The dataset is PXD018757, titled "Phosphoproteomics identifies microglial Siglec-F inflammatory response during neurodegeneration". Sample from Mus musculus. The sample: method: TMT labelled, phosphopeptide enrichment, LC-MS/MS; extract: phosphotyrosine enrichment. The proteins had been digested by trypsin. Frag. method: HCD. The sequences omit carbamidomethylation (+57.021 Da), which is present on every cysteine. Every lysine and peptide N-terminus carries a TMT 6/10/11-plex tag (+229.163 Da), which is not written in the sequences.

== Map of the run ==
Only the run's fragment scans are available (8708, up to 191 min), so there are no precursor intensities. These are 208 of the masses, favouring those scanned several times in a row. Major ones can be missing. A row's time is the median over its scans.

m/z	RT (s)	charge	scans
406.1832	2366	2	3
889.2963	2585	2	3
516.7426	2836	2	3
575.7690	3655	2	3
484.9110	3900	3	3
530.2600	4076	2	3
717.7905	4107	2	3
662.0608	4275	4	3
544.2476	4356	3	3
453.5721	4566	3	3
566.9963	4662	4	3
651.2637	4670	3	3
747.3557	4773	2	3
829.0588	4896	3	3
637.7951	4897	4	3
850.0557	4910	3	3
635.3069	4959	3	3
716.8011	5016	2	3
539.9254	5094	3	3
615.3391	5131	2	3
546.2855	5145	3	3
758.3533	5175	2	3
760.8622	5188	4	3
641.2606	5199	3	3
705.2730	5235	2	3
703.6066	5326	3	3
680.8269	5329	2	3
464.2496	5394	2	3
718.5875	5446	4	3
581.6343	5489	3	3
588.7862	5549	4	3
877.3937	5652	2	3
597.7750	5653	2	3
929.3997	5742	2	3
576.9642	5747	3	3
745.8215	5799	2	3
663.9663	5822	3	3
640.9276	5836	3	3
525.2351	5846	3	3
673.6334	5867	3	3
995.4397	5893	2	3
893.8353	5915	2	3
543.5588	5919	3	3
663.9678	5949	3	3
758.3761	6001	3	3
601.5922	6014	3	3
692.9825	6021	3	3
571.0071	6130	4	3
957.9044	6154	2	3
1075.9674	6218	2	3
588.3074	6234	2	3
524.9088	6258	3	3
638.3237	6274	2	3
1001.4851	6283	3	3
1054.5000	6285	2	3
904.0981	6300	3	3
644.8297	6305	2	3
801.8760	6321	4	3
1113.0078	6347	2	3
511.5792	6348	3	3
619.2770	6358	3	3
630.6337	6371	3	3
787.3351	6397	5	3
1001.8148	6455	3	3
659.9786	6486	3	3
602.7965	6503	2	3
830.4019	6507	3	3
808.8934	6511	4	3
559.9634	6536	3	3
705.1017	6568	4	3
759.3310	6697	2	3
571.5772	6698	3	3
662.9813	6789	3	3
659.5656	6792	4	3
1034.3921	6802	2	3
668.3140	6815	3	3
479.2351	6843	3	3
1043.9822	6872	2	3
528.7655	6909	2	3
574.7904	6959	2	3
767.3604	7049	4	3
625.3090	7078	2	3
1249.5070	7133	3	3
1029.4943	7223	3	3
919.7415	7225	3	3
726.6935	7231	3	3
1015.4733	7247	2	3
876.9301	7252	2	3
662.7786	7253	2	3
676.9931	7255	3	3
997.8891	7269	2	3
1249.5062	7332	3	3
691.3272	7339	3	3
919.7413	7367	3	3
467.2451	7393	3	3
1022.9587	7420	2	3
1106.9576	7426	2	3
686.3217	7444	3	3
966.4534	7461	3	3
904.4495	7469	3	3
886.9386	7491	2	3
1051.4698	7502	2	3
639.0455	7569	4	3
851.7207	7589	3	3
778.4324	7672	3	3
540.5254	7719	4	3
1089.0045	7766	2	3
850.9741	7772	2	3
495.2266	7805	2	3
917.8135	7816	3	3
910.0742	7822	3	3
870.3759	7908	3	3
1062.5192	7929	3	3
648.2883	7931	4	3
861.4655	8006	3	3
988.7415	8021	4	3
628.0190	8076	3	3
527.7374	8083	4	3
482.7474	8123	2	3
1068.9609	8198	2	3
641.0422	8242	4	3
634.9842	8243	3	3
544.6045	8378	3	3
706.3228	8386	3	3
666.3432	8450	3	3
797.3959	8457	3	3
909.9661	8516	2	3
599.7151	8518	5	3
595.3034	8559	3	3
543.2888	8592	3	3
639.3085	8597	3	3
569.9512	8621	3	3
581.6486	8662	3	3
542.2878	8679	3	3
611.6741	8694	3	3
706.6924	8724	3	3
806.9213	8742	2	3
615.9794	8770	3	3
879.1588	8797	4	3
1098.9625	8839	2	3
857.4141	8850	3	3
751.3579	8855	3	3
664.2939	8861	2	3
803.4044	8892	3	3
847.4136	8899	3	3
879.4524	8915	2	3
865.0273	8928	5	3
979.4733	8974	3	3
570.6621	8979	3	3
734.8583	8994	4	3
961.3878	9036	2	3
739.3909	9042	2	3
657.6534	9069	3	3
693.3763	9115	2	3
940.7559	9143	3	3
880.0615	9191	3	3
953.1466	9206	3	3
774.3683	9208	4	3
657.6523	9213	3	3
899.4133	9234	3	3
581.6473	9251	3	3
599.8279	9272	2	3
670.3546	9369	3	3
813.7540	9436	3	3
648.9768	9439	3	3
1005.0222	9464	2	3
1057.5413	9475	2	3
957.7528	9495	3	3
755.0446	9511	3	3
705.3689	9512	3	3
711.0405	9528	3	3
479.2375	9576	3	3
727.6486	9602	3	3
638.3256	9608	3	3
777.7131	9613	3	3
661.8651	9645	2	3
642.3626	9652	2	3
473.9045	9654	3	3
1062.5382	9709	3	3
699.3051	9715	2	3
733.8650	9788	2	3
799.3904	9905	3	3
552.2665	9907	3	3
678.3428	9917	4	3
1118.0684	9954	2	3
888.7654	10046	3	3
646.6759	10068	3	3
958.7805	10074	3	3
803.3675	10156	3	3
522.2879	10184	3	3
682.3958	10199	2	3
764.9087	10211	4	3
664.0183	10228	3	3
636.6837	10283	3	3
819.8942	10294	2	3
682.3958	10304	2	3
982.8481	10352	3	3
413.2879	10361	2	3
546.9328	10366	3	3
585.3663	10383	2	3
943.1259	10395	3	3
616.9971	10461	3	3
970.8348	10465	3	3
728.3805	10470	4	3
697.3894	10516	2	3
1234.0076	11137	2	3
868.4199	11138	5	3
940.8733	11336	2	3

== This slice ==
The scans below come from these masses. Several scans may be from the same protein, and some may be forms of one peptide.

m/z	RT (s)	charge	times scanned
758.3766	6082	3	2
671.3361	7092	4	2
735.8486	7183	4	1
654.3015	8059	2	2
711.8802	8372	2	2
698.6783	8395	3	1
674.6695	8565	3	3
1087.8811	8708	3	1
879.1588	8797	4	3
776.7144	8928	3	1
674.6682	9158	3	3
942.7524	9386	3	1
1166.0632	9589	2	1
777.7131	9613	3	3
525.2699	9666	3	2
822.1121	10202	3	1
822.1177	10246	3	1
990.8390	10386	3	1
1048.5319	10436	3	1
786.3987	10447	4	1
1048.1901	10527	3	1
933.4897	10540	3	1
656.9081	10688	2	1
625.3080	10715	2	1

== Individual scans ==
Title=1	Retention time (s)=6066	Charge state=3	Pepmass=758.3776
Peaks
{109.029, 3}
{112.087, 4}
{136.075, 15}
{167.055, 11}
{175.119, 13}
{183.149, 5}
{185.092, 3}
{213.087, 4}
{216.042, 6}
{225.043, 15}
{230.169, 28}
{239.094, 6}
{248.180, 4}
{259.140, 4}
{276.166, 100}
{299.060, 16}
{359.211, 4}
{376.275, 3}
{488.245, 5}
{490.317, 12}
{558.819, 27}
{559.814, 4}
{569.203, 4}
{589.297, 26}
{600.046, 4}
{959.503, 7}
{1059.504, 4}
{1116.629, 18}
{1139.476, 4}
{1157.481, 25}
Best hit: EKPSTDPLY[Phospho]DTPDTR - moderate, 80%; else EKPSTDPLYDT[Phospho]PDTR - very low, 5%
Source protein: Ras and Rab interactor 1 (Rin1, Q921Q7)
Fragment annotation for the first candidate: 112.09 Imm-R-17 | 136.08 Imm-Y | 175.12 y1 | 185.09 internal PS | 213.09 internal DP | 216.04 Imm-Y(ph) | 230.17 whole tag | 259.14 y2-17 | 276.17 y2 | 359.21 b1 | 488.25 y4 | 558.82 b6^2 | 569.20 internal DPLY[Phospho] | 589.30 y5 | 1116.63 b6 | 1139.48 y9-18 | 1157.48 y9

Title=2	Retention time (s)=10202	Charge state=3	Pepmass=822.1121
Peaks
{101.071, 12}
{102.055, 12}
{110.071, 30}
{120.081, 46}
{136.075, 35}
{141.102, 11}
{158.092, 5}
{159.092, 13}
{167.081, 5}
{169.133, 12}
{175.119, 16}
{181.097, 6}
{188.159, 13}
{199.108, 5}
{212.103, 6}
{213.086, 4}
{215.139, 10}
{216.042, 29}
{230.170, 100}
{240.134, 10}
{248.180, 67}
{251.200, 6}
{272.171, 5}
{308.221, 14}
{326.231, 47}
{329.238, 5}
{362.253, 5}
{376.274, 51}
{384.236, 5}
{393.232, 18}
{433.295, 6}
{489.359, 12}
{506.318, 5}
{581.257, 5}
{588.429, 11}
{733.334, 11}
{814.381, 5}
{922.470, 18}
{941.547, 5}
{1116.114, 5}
Best hit: YLETADY[Phospho]AIREEIVLK - high, 90%
Source protein: AP-2 complex subunit alpha-1 (Ap2a1, P17426)
Fragment annotation: 102.06 Imm-E | 136.08 Imm-Y | 216.04 Imm-Y(ph) | 230.17 whole tag | 376.27 y1 | 393.23 b1 | 489.36 y2 | 506.32 b2 | 588.43 y3 | 922.47 b6

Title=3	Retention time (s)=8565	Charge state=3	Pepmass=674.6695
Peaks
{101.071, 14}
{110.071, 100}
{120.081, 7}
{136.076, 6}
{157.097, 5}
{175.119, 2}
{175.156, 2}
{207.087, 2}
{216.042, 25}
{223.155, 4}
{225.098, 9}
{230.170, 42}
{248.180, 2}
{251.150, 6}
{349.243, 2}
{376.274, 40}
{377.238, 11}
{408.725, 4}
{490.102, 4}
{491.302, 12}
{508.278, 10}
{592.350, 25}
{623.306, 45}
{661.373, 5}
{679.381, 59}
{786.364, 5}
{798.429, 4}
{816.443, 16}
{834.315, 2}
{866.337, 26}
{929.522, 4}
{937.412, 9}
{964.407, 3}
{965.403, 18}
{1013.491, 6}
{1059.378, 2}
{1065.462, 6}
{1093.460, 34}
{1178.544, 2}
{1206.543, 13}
Best hit: FMDY[Phospho]VQLHSTDK - very high, 99%
Source protein: SH3 and multiple ankyrin repeat domains protein 3 (Shank3, Q4ACU6)
Fragment annotation: 101.07 Imm-Q | 110.07 Imm-H | 120.08 Imm-F | 136.08 Imm-Y | 207.09 internal HS-18 | 216.04 Imm-Y(ph) | 223.16 internal LH-28 | 225.10 internal HS | 230.17 whole tag | 251.15 internal LH | 349.24 a1 | 376.27 y1 | 377.24 b1 | 408.73 y5^2 | 490.10 internal MDY[Phospho] | 491.30 y2 | 508.28 b2 | 592.35 y3 | 623.31 b3 | 661.37 y4-18 | 679.38 y4 | 798.43 y5-18 | 816.44 y5 | 866.34 b4 | 929.52 y6 | 937.41 a5 | 965.40 b5 | 1065.46 a6 | 1093.46 b6 | 1178.54 a7 | 1206.54 b7

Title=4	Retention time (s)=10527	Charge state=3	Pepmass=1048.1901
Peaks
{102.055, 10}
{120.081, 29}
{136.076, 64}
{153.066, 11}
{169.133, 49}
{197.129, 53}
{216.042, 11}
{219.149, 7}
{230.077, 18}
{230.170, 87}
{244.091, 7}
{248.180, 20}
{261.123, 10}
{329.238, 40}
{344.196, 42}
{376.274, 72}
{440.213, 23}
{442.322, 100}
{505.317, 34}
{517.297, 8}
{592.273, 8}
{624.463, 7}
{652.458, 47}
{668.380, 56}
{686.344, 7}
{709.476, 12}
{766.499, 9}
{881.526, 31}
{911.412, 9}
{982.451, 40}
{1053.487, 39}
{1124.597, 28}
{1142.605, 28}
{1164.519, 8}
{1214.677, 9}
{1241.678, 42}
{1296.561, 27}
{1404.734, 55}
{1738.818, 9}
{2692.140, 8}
Best hit: VIPLGGDCTVYPVFVNEAAY[Phospho]YEK - very high, 99%
Source protein: Aspartoacylase (Aspa, Q8R3P0)
Fragment annotation: 102.06 Imm-E | 120.08 Imm-F | 136.08 Imm-Y | 169.13 internal PV-28 | 197.13 internal PV | 216.04 Imm-Y(ph) | 230.08 internal GGD | 230.17 whole tag | 244.09 internal NE | 261.12 internal YP | 329.24 b1 | 344.20 internal PVF | 376.27 y1 | 440.21 internal PLGGD | 442.32 b2 | 505.32 y2 | 624.46 a4 | 652.46 b4 | 668.38 y3 | 686.34 internal PVFVNE | 709.48 b5 | 766.50 b6 | 881.53 b7 | 911.41 y4 | 982.45 y5 | 1053.49 y6 | 1124.60 b9-18 | 1142.61 b9 | 1164.52 y7-18 | 1241.68 b10 | 1296.56 y8 | 1404.73 b11 | 1738.82 y12

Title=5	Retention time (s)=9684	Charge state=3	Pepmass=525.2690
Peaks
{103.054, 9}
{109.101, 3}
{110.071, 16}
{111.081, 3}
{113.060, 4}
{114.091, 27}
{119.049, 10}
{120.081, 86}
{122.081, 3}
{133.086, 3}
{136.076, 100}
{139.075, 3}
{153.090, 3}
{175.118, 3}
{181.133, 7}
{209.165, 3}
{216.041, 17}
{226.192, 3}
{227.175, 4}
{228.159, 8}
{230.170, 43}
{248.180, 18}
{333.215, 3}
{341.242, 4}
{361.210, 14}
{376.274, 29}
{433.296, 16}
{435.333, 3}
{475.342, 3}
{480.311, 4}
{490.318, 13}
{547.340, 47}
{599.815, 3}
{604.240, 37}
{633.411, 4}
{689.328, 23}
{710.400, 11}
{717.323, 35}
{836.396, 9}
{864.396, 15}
Best hit: MY[Phospho]LFYGNK - very high, 99%
Source protein: AP-2 complex subunit alpha-1 (Ap2a1, P17426)
Fragment annotation: 120.08 Imm-F | 136.08 Imm-Y | 216.04 Imm-Y(ph) | 230.17 whole tag | 333.22 a1 | 361.21 b1 | 376.27 y1 | 490.32 y2 | 547.34 y3 | 604.24 b2 | 689.33 a3 | 710.40 y4 | 717.32 b3 | 836.40 a4 | 864.40 b4

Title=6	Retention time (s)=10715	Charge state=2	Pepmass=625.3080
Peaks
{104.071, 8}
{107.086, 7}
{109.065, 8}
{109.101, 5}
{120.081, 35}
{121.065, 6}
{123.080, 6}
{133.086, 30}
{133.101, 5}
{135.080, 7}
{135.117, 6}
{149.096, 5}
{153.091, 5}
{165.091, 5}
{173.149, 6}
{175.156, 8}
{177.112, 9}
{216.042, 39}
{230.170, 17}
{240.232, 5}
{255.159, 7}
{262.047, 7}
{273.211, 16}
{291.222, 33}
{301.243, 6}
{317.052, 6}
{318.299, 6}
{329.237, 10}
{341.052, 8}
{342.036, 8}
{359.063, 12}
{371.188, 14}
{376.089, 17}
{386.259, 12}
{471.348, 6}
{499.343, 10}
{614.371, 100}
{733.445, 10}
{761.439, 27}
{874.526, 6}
Best hit: VGIDFLNY[Phospho] - very high, 99%
Source protein: Heat shock 70 kDa protein 12A (Hspa12a, Q8K0U4)
Fragment annotation: 120.08 Imm-F | 216.04 Imm-Y(ph) | 230.17 whole tag | 262.05 y1 | 301.24 a1 | 329.24 b1 | 359.06 y2-17 | 376.09 y2 | 386.26 b2 | 471.35 a3 | 499.34 b3 | 614.37 b4 | 733.45 a5 | 761.44 b5 | 874.53 b6

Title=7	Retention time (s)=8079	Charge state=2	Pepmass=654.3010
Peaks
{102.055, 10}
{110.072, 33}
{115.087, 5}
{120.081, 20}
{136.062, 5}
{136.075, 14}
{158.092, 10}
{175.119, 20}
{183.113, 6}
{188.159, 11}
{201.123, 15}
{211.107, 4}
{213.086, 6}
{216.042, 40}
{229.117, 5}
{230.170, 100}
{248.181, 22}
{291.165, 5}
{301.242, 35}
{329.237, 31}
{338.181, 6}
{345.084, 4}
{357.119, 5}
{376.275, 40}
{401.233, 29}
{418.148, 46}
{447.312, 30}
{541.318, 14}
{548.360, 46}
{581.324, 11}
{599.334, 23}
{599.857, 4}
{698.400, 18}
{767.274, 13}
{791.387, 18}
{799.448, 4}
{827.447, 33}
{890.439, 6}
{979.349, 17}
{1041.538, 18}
Best hit: VPDFSDY[Phospho]R - very high, 99%
Source protein: Cytochrome b-c1 complex subunit Rieske, mitochondrial (Uqcrfs1, Q9CR68)
Fragment annotation: 120.08 Imm-F | 136.08 Imm-Y | 158.09 y1-17 | 175.12 y1 | 216.04 Imm-Y(ph) | 230.17 whole tag | 301.24 a1 | 329.24 b1 | 418.15 y2 | 541.32 b3 | 767.27 y5 | 890.44 b6 | 979.35 y7

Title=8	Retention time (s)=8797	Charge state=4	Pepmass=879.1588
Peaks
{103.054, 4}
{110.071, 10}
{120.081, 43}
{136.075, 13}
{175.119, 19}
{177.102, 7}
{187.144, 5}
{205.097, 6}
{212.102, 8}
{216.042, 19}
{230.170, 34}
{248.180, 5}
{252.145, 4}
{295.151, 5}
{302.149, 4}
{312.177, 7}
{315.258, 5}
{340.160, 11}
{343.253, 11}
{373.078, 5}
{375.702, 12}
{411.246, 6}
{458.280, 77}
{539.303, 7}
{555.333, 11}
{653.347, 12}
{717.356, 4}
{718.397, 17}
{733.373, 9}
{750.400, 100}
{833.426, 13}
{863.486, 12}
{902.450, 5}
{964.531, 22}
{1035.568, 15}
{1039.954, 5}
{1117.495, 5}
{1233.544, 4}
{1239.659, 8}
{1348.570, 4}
Best hit: LDPYDS[Phospho]SEDDKEY[Phospho]VGFATLPNQVHR - moderate, 70%; else LDPYDSS[Phospho]EDDKEY[Phospho]VGFATLPNQVHR - very low, 30%
Source protein: Septin-4 (Septin4, P28661)
Fragment annotation for the first candidate: 110.07 Imm-H | 120.08 Imm-F | 136.08 Imm-Y | 175.12 y1 | 177.10 internal GF-28 | 205.10 internal GF | 212.10 internal PN | 216.04 Imm-Y(ph) | 230.17 whole tag | 295.15 y2-17 | 312.18 y2 | 315.26 a1 | 340.16 internal PNQ | 343.25 b1 | 373.08 internal EY[Phospho] | 375.70 y6^2 | 411.25 y3 | 458.28 b2 | 539.30 y4 | 555.33 b3 | 653.35 y5 | 717.36 internal EDDK | 718.40 b4 | 733.37 y6-17 | 750.40 y6 | 833.43 b5 | 863.49 y7 | 902.45 b6-98 | 964.53 y8 | 1035.57 y9 | 1117.50 b15-98^2 | 1233.54 b9-98 | 1239.66 y11 | 1348.57 b10-98

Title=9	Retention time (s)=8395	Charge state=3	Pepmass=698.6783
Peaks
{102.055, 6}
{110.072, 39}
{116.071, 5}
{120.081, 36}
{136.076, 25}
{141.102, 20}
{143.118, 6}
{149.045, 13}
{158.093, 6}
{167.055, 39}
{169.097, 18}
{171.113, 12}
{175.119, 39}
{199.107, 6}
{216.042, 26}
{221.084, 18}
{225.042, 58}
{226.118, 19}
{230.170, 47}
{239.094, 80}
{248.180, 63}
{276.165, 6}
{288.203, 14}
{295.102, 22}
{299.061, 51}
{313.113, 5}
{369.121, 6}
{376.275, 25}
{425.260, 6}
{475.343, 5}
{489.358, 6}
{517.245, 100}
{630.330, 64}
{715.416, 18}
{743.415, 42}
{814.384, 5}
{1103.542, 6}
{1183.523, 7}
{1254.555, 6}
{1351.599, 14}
Best hit: GDDLLPAGTEDY[Phospho]IHIR - very high, 99%
Source protein: Eukaryotic translation initiation factor 1b (Eif1b, Q9CXU9) (or a close relative)
Fragment annotation: 102.06 Imm-E | 110.07 Imm-H | 136.08 Imm-Y | 158.09 y1-17 | 175.12 y1 | 216.04 Imm-Y(ph) | 226.12 internal PAG | 230.17 whole tag | 288.20 y2 | 425.26 y3 | 517.25 b3 | 630.33 b4 | 715.42 a5 | 743.42 b5 | 1183.52 y9 | 1254.56 y10 | 1351.60 y11

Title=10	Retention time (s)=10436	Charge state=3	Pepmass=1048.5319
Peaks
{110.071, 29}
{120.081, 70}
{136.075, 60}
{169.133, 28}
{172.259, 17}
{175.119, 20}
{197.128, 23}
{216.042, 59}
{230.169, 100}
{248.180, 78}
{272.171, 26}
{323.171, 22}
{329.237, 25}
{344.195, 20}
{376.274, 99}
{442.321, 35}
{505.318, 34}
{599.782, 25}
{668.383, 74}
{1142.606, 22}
Best hit: VIPLGGDCTVYPVFVNEAAY[Phospho]YEK as its M+1 isotope - low, 55%; else VIPLGGDCTVY[Phospho]PVFVNEAAYYEK as its M+1 isotope - very low, 30%; else something else - very low, 15%
Source protein: Aspartoacylase (Aspa, Q8R3P0)
Fragment annotation for the first candidate: 120.08 Imm-F | 136.08 Imm-Y | 169.13 internal PV-28 | 197.13 internal PV | 216.04 Imm-Y(ph) | 230.17 whole tag | 329.24 b1 | 344.20 internal PVF | 376.27 y1 | 442.32 b2 | 505.32 y2 | 668.38 y3 | 1142.61 b9

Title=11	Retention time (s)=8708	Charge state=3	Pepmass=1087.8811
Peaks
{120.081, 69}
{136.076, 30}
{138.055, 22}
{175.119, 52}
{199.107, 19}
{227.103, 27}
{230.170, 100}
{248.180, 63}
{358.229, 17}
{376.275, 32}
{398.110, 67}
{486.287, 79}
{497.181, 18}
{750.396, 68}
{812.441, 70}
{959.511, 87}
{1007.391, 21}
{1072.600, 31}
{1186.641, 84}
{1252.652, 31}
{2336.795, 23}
Best hit: QQPTQFINPETPGY[Phospho]VGFANLPNQVHR - low, 60%; else QQPTQFINPET[Phospho]PGYVGFANLPNQVHR - very low, 30%
Source protein: Septin-2 (Septin2, P42208)
Fragment annotation for the first candidate: 120.08 Imm-F | 136.08 Imm-Y | 175.12 y1 | 199.11 internal PT | 227.10 internal PE | 230.17 whole tag | 358.23 b1 | 398.11 internal PGY[Phospho] | 486.29 b2 | 497.18 internal PGY[Phospho]V | 750.40 y6 | 812.44 b5 | 959.51 b6 | 1072.60 b7 | 1186.64 b8 | 1252.65 y11

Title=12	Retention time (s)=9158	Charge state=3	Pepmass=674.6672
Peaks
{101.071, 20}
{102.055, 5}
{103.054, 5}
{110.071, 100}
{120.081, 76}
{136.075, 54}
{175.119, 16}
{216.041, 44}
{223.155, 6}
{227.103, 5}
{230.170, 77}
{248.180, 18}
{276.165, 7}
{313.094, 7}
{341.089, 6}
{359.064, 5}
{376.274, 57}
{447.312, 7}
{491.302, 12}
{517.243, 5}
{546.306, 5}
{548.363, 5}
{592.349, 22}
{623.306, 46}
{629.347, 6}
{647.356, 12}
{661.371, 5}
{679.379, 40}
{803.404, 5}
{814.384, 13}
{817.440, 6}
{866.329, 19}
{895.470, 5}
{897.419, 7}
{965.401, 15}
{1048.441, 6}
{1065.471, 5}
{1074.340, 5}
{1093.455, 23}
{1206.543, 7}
Same precursor as scan 3, but 10 min later. Recurring here: that scan's b4, b5, b6, b7, y1, y2, y3 and y4.
Best hit: FMDY[Phospho]VQLHSTDK - very high, 99%
Source protein: SH3 and multiple ankyrin repeat domains protein 3 (Shank3, Q4ACU6)
Fragment annotation: 101.07 Imm-Q | 110.07 Imm-H | 120.08 Imm-F | 136.08 Imm-Y | 216.04 Imm-Y(ph) | 230.17 whole tag | 359.06 internal DY[Phospho] | 376.27 y1 | 491.30 y2 | 592.35 y3 | 623.31 b3 | 661.37 y4-18 | 679.38 y4 | 866.33 b4 | 965.40 b5 | 1065.47 a6 | 1093.46 b6 | 1206.54 b7

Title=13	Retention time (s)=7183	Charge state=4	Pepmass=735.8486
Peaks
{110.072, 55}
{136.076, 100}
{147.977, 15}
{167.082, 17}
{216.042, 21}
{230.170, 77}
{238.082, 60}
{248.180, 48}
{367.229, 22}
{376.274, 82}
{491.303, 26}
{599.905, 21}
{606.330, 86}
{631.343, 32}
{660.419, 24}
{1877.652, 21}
Best hit: HYTVGSY[Phospho]DSLTSHSDYVIDDK - very low, 30%; else HYTVGSYDSLTSHSDY[Phospho]VIDDK - very low, 25%; else HYTVGS[Phospho]YDSLTSHSDYVIDDK - very low, 5%; else HYTVGSYDS[Phospho]LTSHSDYVIDDK - very low, 5%; else something else - very low, 35%
Source protein: SH3 and multiple ankyrin repeat domains protein 3 (Shank3, Q4ACU6), if the peptide is right
Fragment annotation for the first candidate: 110.07 Imm-H | 136.08 Imm-Y | 216.04 Imm-Y(ph) | 230.17 whole tag | 367.23 b1 | 376.27 y1 | 491.30 y2 | 606.33 y3 | 631.34 b3

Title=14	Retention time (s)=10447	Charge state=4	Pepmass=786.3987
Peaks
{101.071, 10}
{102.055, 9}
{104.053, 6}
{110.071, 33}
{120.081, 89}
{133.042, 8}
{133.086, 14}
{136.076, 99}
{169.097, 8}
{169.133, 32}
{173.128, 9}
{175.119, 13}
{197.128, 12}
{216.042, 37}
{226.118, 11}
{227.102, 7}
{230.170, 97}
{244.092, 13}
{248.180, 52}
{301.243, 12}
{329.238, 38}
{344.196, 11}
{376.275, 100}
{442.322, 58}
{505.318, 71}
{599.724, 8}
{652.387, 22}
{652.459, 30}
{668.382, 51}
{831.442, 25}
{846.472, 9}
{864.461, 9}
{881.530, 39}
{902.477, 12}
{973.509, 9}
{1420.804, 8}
Same neutral mass as scan 4, at another charge. A modification may sit on another residue here, which would move the fragments between the two sites. Shared peaks include that scan's b1, b2, b4, b7, y1, y2 and y3.
Best hit: VIPLGGDCTVY[Phospho]PVFVNEAAYYEK - moderate, 75%; else VIPLGGDCT[Phospho]VYPVFVNEAAYYEK - very low, 15%
Source protein: Aspartoacylase (Aspa, Q8R3P0)
Fragment annotation for the first candidate: 102.06 Imm-E | 120.08 Imm-F | 133.04 Imm-C(cam) | 136.08 Imm-Y | 169.13 internal PV-28 | 197.13 internal PV | 216.04 Imm-Y(ph) | 230.17 whole tag | 244.09 internal NE | 301.24 a1 | 329.24 b1 | 344.20 internal PVF | 376.28 y1 | 442.32 b2 | 505.32 y2 | 652.46 b4 | 668.38 y3 | 831.44 y4 | 881.53 b7 | 902.48 y5 | 973.51 y6

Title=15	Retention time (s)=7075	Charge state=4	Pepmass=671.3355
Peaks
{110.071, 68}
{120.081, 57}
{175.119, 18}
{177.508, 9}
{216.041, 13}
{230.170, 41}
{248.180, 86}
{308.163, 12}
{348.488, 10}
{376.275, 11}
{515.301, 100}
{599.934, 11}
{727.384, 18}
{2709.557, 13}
Best hit: unidentified

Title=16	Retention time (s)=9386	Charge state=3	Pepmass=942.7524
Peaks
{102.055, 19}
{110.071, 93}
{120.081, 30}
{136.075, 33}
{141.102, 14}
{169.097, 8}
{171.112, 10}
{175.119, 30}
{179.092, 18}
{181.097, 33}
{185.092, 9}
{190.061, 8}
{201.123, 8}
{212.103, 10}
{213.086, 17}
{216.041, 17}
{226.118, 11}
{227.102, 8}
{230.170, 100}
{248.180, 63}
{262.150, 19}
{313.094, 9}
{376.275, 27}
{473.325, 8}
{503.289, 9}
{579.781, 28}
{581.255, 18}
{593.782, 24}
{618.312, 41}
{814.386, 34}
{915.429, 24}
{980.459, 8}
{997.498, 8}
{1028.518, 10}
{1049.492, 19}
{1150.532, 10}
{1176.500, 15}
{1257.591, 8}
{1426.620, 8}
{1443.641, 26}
Best hit: LCDFGSAS[Phospho]HVADNDITPY[Phospho]LVSR - moderate, 75%; else LCDFGS[Phospho]ASHVADNDITPY[Phospho]LVSR - very low, 20%
Source protein: Serine/threonine-protein kinase PRP4 homolog (Prp4k, Q61136)
Fragment annotation for the first candidate: 110.07 Imm-H | 120.08 Imm-F | 136.08 Imm-Y | 171.11 internal VA | 175.12 y1 | 216.04 Imm-Y(ph) | 230.17 whole tag | 262.15 y2 | 503.29 b2 | 593.78 b9-98^2 | 618.31 b3 | 814.39 y6 | 915.43 y7 | 980.46 b7 | 1028.52 y8 | 1049.49 b8-98 | 1257.59 y10 | 1426.62 y12-17 | 1443.64 y12

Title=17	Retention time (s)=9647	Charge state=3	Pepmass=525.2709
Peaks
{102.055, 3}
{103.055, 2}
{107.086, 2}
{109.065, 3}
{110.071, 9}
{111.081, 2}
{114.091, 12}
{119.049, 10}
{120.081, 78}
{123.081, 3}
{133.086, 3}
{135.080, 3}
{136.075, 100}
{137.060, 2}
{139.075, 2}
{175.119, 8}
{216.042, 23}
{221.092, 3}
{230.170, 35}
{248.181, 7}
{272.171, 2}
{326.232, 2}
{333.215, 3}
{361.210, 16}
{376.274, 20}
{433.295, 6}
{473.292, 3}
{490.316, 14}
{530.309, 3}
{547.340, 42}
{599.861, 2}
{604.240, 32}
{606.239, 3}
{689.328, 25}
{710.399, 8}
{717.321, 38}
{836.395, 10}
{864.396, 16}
The same precursor as scan 5. Shared peaks include scan 5's b1, b2, b3, b4, y1, y2, y3 and y4.
Best hit: MY[Phospho]LFYGNK - very high, 99%
Source protein: AP-2 complex subunit alpha-1 (Ap2a1, P17426)
Fragment annotation: 120.08 Imm-F | 136.08 Imm-Y | 216.04 Imm-Y(ph) | 221.09 internal YG | 230.17 whole tag | 333.22 a1 | 361.21 b1 | 376.27 y1 | 473.29 y2-17 | 490.32 y2 | 530.31 y3-17 | 547.34 y3 | 604.24 b2 | 689.33 a3 | 710.40 y4 | 717.32 b3 | 836.40 a4 | 864.40 b4

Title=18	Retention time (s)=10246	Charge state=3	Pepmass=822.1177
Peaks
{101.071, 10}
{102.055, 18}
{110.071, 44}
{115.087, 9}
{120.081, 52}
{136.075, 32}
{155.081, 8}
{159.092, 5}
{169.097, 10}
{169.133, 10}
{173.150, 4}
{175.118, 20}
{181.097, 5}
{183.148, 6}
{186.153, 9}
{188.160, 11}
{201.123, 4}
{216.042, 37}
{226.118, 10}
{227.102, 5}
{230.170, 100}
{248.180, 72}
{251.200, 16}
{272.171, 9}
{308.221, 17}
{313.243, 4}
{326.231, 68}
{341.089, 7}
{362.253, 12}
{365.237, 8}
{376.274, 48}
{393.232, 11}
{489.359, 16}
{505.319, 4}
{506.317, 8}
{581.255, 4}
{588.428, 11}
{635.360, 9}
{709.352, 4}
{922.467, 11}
Same precursor as scan 2. Recurring here: that scan's b1, b2, b6, y1, y2 and y3.
Best hit: YLETADY[Phospho]AIREEIVLK - high, 90%
Source protein: AP-2 complex subunit alpha-1 (Ap2a1, P17426)
Fragment annotation: 102.06 Imm-E | 136.08 Imm-Y | 216.04 Imm-Y(ph) | 230.17 whole tag | 365.24 a1 | 376.27 y1 | 393.23 b1 | 489.36 y2 | 506.32 b2 | 588.43 y3 | 635.36 b3 | 922.47 b6

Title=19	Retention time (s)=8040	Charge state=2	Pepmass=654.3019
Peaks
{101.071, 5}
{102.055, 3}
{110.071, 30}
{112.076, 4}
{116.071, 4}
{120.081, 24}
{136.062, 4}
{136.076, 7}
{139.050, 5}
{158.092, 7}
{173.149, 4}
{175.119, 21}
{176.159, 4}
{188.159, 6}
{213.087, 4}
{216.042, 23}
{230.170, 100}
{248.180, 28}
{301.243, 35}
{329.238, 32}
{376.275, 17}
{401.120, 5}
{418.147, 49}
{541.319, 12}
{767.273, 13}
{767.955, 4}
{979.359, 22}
Same precursor as scan 7. Recurring here: scan 7's b1, b3, y1, y2, y5 and y7.
Best hit: VPDFSDY[Phospho]R - very high, 99%
Source protein: Cytochrome b-c1 complex subunit Rieske, mitochondrial (Uqcrfs1, Q9CR68)
Fragment annotation: 120.08 Imm-F | 136.08 Imm-Y | 158.09 y1-17 | 175.12 y1 | 213.09 internal PD | 216.04 Imm-Y(ph) | 230.17 whole tag | 301.24 a1 | 329.24 b1 | 401.12 y2-17 | 418.15 y2 | 541.32 b3 | 767.27 y5 | 979.36 y7

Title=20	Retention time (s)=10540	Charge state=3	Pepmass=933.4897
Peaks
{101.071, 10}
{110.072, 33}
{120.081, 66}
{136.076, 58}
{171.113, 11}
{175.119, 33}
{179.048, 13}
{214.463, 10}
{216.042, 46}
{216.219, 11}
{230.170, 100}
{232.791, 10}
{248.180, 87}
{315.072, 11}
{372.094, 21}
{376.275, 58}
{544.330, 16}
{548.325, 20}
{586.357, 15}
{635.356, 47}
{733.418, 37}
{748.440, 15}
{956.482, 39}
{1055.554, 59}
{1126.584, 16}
Best hit: SINPDEAVAY[Phospho]GAAVQAAILSGDK - high, 90%
Source protein: Heat shock cognate 71 kDa protein (Hspa8, P63017)
Fragment annotation: 101.07 Imm-Q | 136.08 Imm-Y | 216.04 Imm-Y(ph) | 230.17 whole tag | 372.09 internal AY[Phospho]G | 376.28 y1 | 544.33 b3 | 548.33 y3 | 635.36 y4 | 748.44 y5 | 956.48 b7 | 1055.55 b8 | 1126.58 b9

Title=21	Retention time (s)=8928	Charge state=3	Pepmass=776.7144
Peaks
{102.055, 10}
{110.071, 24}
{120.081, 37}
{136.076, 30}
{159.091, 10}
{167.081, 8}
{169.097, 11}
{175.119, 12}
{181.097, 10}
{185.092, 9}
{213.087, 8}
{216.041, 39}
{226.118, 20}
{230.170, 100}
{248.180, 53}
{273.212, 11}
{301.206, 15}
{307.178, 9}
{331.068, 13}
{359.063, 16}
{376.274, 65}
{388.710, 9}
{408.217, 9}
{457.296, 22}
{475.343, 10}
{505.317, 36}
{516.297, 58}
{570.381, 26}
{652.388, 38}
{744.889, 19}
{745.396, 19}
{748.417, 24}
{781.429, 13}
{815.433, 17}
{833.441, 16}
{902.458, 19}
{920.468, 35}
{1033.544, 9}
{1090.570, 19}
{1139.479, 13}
Best hit: ATGGPYGSLGVDY[Phospho]EFEK - very high, 99%
Source protein: Heat shock 70 kDa protein 12A (Hspa12a, Q8K0U4)
Fragment annotation: 102.06 Imm-E | 120.08 Imm-F | 136.08 Imm-Y | 216.04 Imm-Y(ph) | 230.17 whole tag | 273.21 a1 | 301.21 b1 | 331.07 internal DY[Phospho]-28 | 359.06 internal DY[Phospho] | 376.27 y1 | 505.32 y2 | 516.30 b4 | 652.39 y3 | 781.43 y4 | 815.43 b7-18 | 833.44 b7 | 902.46 b8-18 | 920.47 b8 | 1033.54 b9 | 1090.57 b10 | 1139.48 y6

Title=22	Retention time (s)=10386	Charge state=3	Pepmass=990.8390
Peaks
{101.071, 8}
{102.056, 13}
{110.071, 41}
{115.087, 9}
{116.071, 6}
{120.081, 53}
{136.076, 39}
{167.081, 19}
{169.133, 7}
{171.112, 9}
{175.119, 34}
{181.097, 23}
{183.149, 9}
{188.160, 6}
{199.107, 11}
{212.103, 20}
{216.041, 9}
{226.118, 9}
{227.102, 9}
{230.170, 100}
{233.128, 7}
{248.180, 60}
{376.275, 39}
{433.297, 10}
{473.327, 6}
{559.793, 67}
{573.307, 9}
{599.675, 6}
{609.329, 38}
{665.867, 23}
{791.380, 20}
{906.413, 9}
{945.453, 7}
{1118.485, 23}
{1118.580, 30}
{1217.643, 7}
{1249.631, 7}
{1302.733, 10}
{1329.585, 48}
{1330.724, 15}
Best hit: FRENVQDVLPTLPNPDDY[Phospho]FLLR - high, 90%
Source protein: SEC14-like protein 2 (Sec14l2, Q99J08)
Fragment annotation: 101.07 Imm-Q | 102.06 Imm-E | 120.08 Imm-F | 136.08 Imm-Y | 171.11 internal PT-28 | 175.12 y1 | 181.10 internal PT-18 | 199.11 internal PT | 212.10 internal PN | 216.04 Imm-Y(ph) | 230.17 whole tag | 559.79 b7^2 | 609.33 b8^2 | 665.87 b9^2 | 791.38 y5 | 906.41 y6 | 1118.49 y8 | 1118.58 b7 | 1217.64 b8 | 1302.73 a9 | 1329.59 y10 | 1330.72 b9

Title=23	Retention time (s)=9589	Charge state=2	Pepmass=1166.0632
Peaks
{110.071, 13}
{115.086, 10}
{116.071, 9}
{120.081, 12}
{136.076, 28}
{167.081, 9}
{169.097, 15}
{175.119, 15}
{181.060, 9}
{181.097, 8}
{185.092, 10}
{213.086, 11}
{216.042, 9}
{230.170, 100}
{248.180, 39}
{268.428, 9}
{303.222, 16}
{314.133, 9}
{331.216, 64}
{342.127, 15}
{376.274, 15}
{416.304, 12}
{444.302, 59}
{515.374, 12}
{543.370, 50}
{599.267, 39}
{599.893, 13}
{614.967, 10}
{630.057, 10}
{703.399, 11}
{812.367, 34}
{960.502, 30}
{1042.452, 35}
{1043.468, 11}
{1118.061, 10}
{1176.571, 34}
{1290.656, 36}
Best hit: TIVCQESELPDELLY[Phospho]GR - very high, 99%
Source protein: LanC-like protein 2 (Lancl2, Q9JJK2)
Fragment annotation: 136.08 Imm-Y | 175.12 y1 | 185.09 internal PD-28 | 213.09 internal PD | 216.04 Imm-Y(ph) | 230.17 whole tag | 303.22 a1 | 331.22 b1 | 342.13 internal PDE | 416.30 a2 | 444.30 b2 | 515.37 a3 | 543.37 b3 | 703.40 b4 | 812.37 y6-18 | 960.50 b6 | 1042.45 y8 | 1176.57 b8

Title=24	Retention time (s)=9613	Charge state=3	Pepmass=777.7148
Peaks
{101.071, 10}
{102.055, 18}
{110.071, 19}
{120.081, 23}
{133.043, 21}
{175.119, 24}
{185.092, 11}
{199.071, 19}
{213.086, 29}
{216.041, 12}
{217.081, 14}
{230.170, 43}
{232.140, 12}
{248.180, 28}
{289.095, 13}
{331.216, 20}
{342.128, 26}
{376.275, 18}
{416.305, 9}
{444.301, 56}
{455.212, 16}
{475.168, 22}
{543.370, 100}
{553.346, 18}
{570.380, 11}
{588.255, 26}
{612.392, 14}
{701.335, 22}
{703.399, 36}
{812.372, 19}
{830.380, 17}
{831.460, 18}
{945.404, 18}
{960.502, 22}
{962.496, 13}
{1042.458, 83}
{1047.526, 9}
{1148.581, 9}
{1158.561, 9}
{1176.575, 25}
Same neutral mass as scan 23, at another charge and at about the same time. Recurring here: scan 23's b1, b2, b3, b4, b6, b8, y1 and y8.
Best hit: TIVCQESELPDELLY[Phospho]GR - very high, 99%
Source protein: LanC-like protein 2 (Lancl2, Q9JJK2)
Fragment annotation: 101.07 Imm-Q | 102.06 Imm-E | 133.04 Imm-C(cam) | 175.12 y1 | 185.09 internal PD-28 | 199.07 internal ES-18 | 213.09 internal PD | 216.04 Imm-Y(ph) | 217.08 internal ES | 230.17 whole tag | 232.14 y2 | 289.10 internal CQ | 331.22 b1 | 342.13 internal PDE | 416.31 a2 | 444.30 b2 | 455.21 internal ELPD | 475.17 y3 | 543.37 b3 | 588.26 y4 | 701.34 y5 | 703.40 b4 | 812.37 y6-18 | 830.38 y6 | 831.46 b5 | 945.40 y7 | 960.50 b6 | 1042.46 y8 | 1047.53 b7 | 1148.58 a8 | 1158.56 b8-18 | 1176.58 b8

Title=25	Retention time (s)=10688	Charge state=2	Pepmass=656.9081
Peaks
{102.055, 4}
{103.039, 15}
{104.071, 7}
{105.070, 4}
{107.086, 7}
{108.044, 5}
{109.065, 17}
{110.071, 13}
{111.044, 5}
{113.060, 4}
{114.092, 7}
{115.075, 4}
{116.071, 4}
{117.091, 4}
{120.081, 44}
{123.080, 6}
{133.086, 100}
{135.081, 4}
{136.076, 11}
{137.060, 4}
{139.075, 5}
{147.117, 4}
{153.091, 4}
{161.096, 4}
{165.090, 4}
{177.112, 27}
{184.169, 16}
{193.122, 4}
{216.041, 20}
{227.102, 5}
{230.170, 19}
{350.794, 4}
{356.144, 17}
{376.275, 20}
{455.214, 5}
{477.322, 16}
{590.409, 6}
Best hit: unknown

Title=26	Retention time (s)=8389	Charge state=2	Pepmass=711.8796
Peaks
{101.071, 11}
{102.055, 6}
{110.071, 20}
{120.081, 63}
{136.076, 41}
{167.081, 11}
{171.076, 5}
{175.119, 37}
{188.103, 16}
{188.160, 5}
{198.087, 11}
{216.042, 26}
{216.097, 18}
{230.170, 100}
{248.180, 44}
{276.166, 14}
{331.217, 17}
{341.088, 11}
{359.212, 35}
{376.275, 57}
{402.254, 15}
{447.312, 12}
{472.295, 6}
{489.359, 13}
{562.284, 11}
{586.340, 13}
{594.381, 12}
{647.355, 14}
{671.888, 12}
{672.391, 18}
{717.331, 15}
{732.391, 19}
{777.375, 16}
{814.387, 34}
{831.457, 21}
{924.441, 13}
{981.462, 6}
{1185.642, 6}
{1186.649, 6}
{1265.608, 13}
Best hit: ELNY[Phospho]FAK - very high, 99%
Source protein: Phosphoglycerate kinase 1 (Pgk1, P09411)
Fragment annotation: 102.06 Imm-E | 120.08 Imm-F | 136.08 Imm-Y | 216.04 Imm-Y(ph) | 230.17 whole tag | 331.22 a1 | 359.21 b1 | 376.28 y1 | 447.31 y2 | 472.30 b2 | 586.34 b3 | 594.38 y3

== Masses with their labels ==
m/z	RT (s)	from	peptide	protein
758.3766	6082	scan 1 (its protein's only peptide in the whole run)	EKPSTDPLY[Phospho]DTPDTR (site uncertain)	Rin1 (rests on one peptide)
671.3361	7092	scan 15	unassigned	-
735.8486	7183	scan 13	HYTVGSY[Phospho]DSLTSHSDYVIDDK (only a guess)	Shank3, if the peptide is right
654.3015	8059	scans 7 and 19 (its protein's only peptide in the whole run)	VPDFSDY[Phospho]R	Uqcrfs1 (rests on one peptide)
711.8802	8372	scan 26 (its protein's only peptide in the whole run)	ELNY[Phospho]FAK	Pgk1 (rests on one peptide)
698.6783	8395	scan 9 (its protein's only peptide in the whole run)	GDDLLPAGTEDY[Phospho]IHIR	Eif1b (or a close relative) (rests on one peptide)
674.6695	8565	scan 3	FMDY[Phospho]VQLHSTDK	Shank3
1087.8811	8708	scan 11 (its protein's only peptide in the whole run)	QQPTQFINPETPGY[Phospho]VGFANLPNQVHR (site uncertain)	Septin2 (rests on one peptide)
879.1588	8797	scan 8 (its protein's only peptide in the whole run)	LDPYDS[Phospho]SEDDKEY[Phospho]VGFATLPNQVHR (site uncertain)	Septin4 (rests on one peptide)
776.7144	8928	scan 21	ATGGPYGSLGVDY[Phospho]EFEK	Hspa12a
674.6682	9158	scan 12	FMDY[Phospho]VQLHSTDK	Shank3
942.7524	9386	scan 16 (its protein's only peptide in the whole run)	LCDFGSAS[Phospho]HVADNDITPY[Phospho]LVSR (site uncertain)	Prp4k (rests on one peptide)
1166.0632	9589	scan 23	TIVCQESELPDELLY[Phospho]GR	Lancl2
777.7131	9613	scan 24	TIVCQESELPDELLY[Phospho]GR	Lancl2
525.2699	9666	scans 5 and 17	MY[Phospho]LFYGNK	Ap2a1
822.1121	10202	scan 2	YLETADY[Phospho]AIREEIVLK	Ap2a1
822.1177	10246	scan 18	YLETADY[Phospho]AIREEIVLK	Ap2a1
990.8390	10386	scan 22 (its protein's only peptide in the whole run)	FRENVQDVLPTLPNPDDY[Phospho]FLLR	Sec14l2 (rests on one peptide)
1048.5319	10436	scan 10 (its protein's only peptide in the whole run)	VIPLGGDCTVYPVFVNEAAY[Phospho]YEK as its M+1 isotope (site uncertain)	Aspa (rests on one peptide)
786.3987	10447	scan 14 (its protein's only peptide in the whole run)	VIPLGGDCTVY[Phospho]PVFVNEAAYYEK (site uncertain)	Aspa (rests on one peptide)
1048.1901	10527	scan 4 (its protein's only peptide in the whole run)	VIPLGGDCTVYPVFVNEAAY[Phospho]YEK	Aspa (rests on one peptide)
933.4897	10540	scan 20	SINPDEAVAY[Phospho]GAAVQAAILSGDK	Hspa8
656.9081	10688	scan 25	unassigned	-
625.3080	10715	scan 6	VGIDFLNY[Phospho]	Hspa12a

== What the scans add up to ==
- Scans 2, 5, 17 and 18: 2 peptides of AP-2 complex subunit alpha-1 (Ap2a1, P17426). These scans cover residues 412-427 and 776-783 of its 977 residues.
- Scans 6 and 21: 2 peptides of Heat shock 70 kDa protein 12A (Hspa12a, Q8K0U4). These scans cover residues 341-357 and 668-675 of its 675 residues.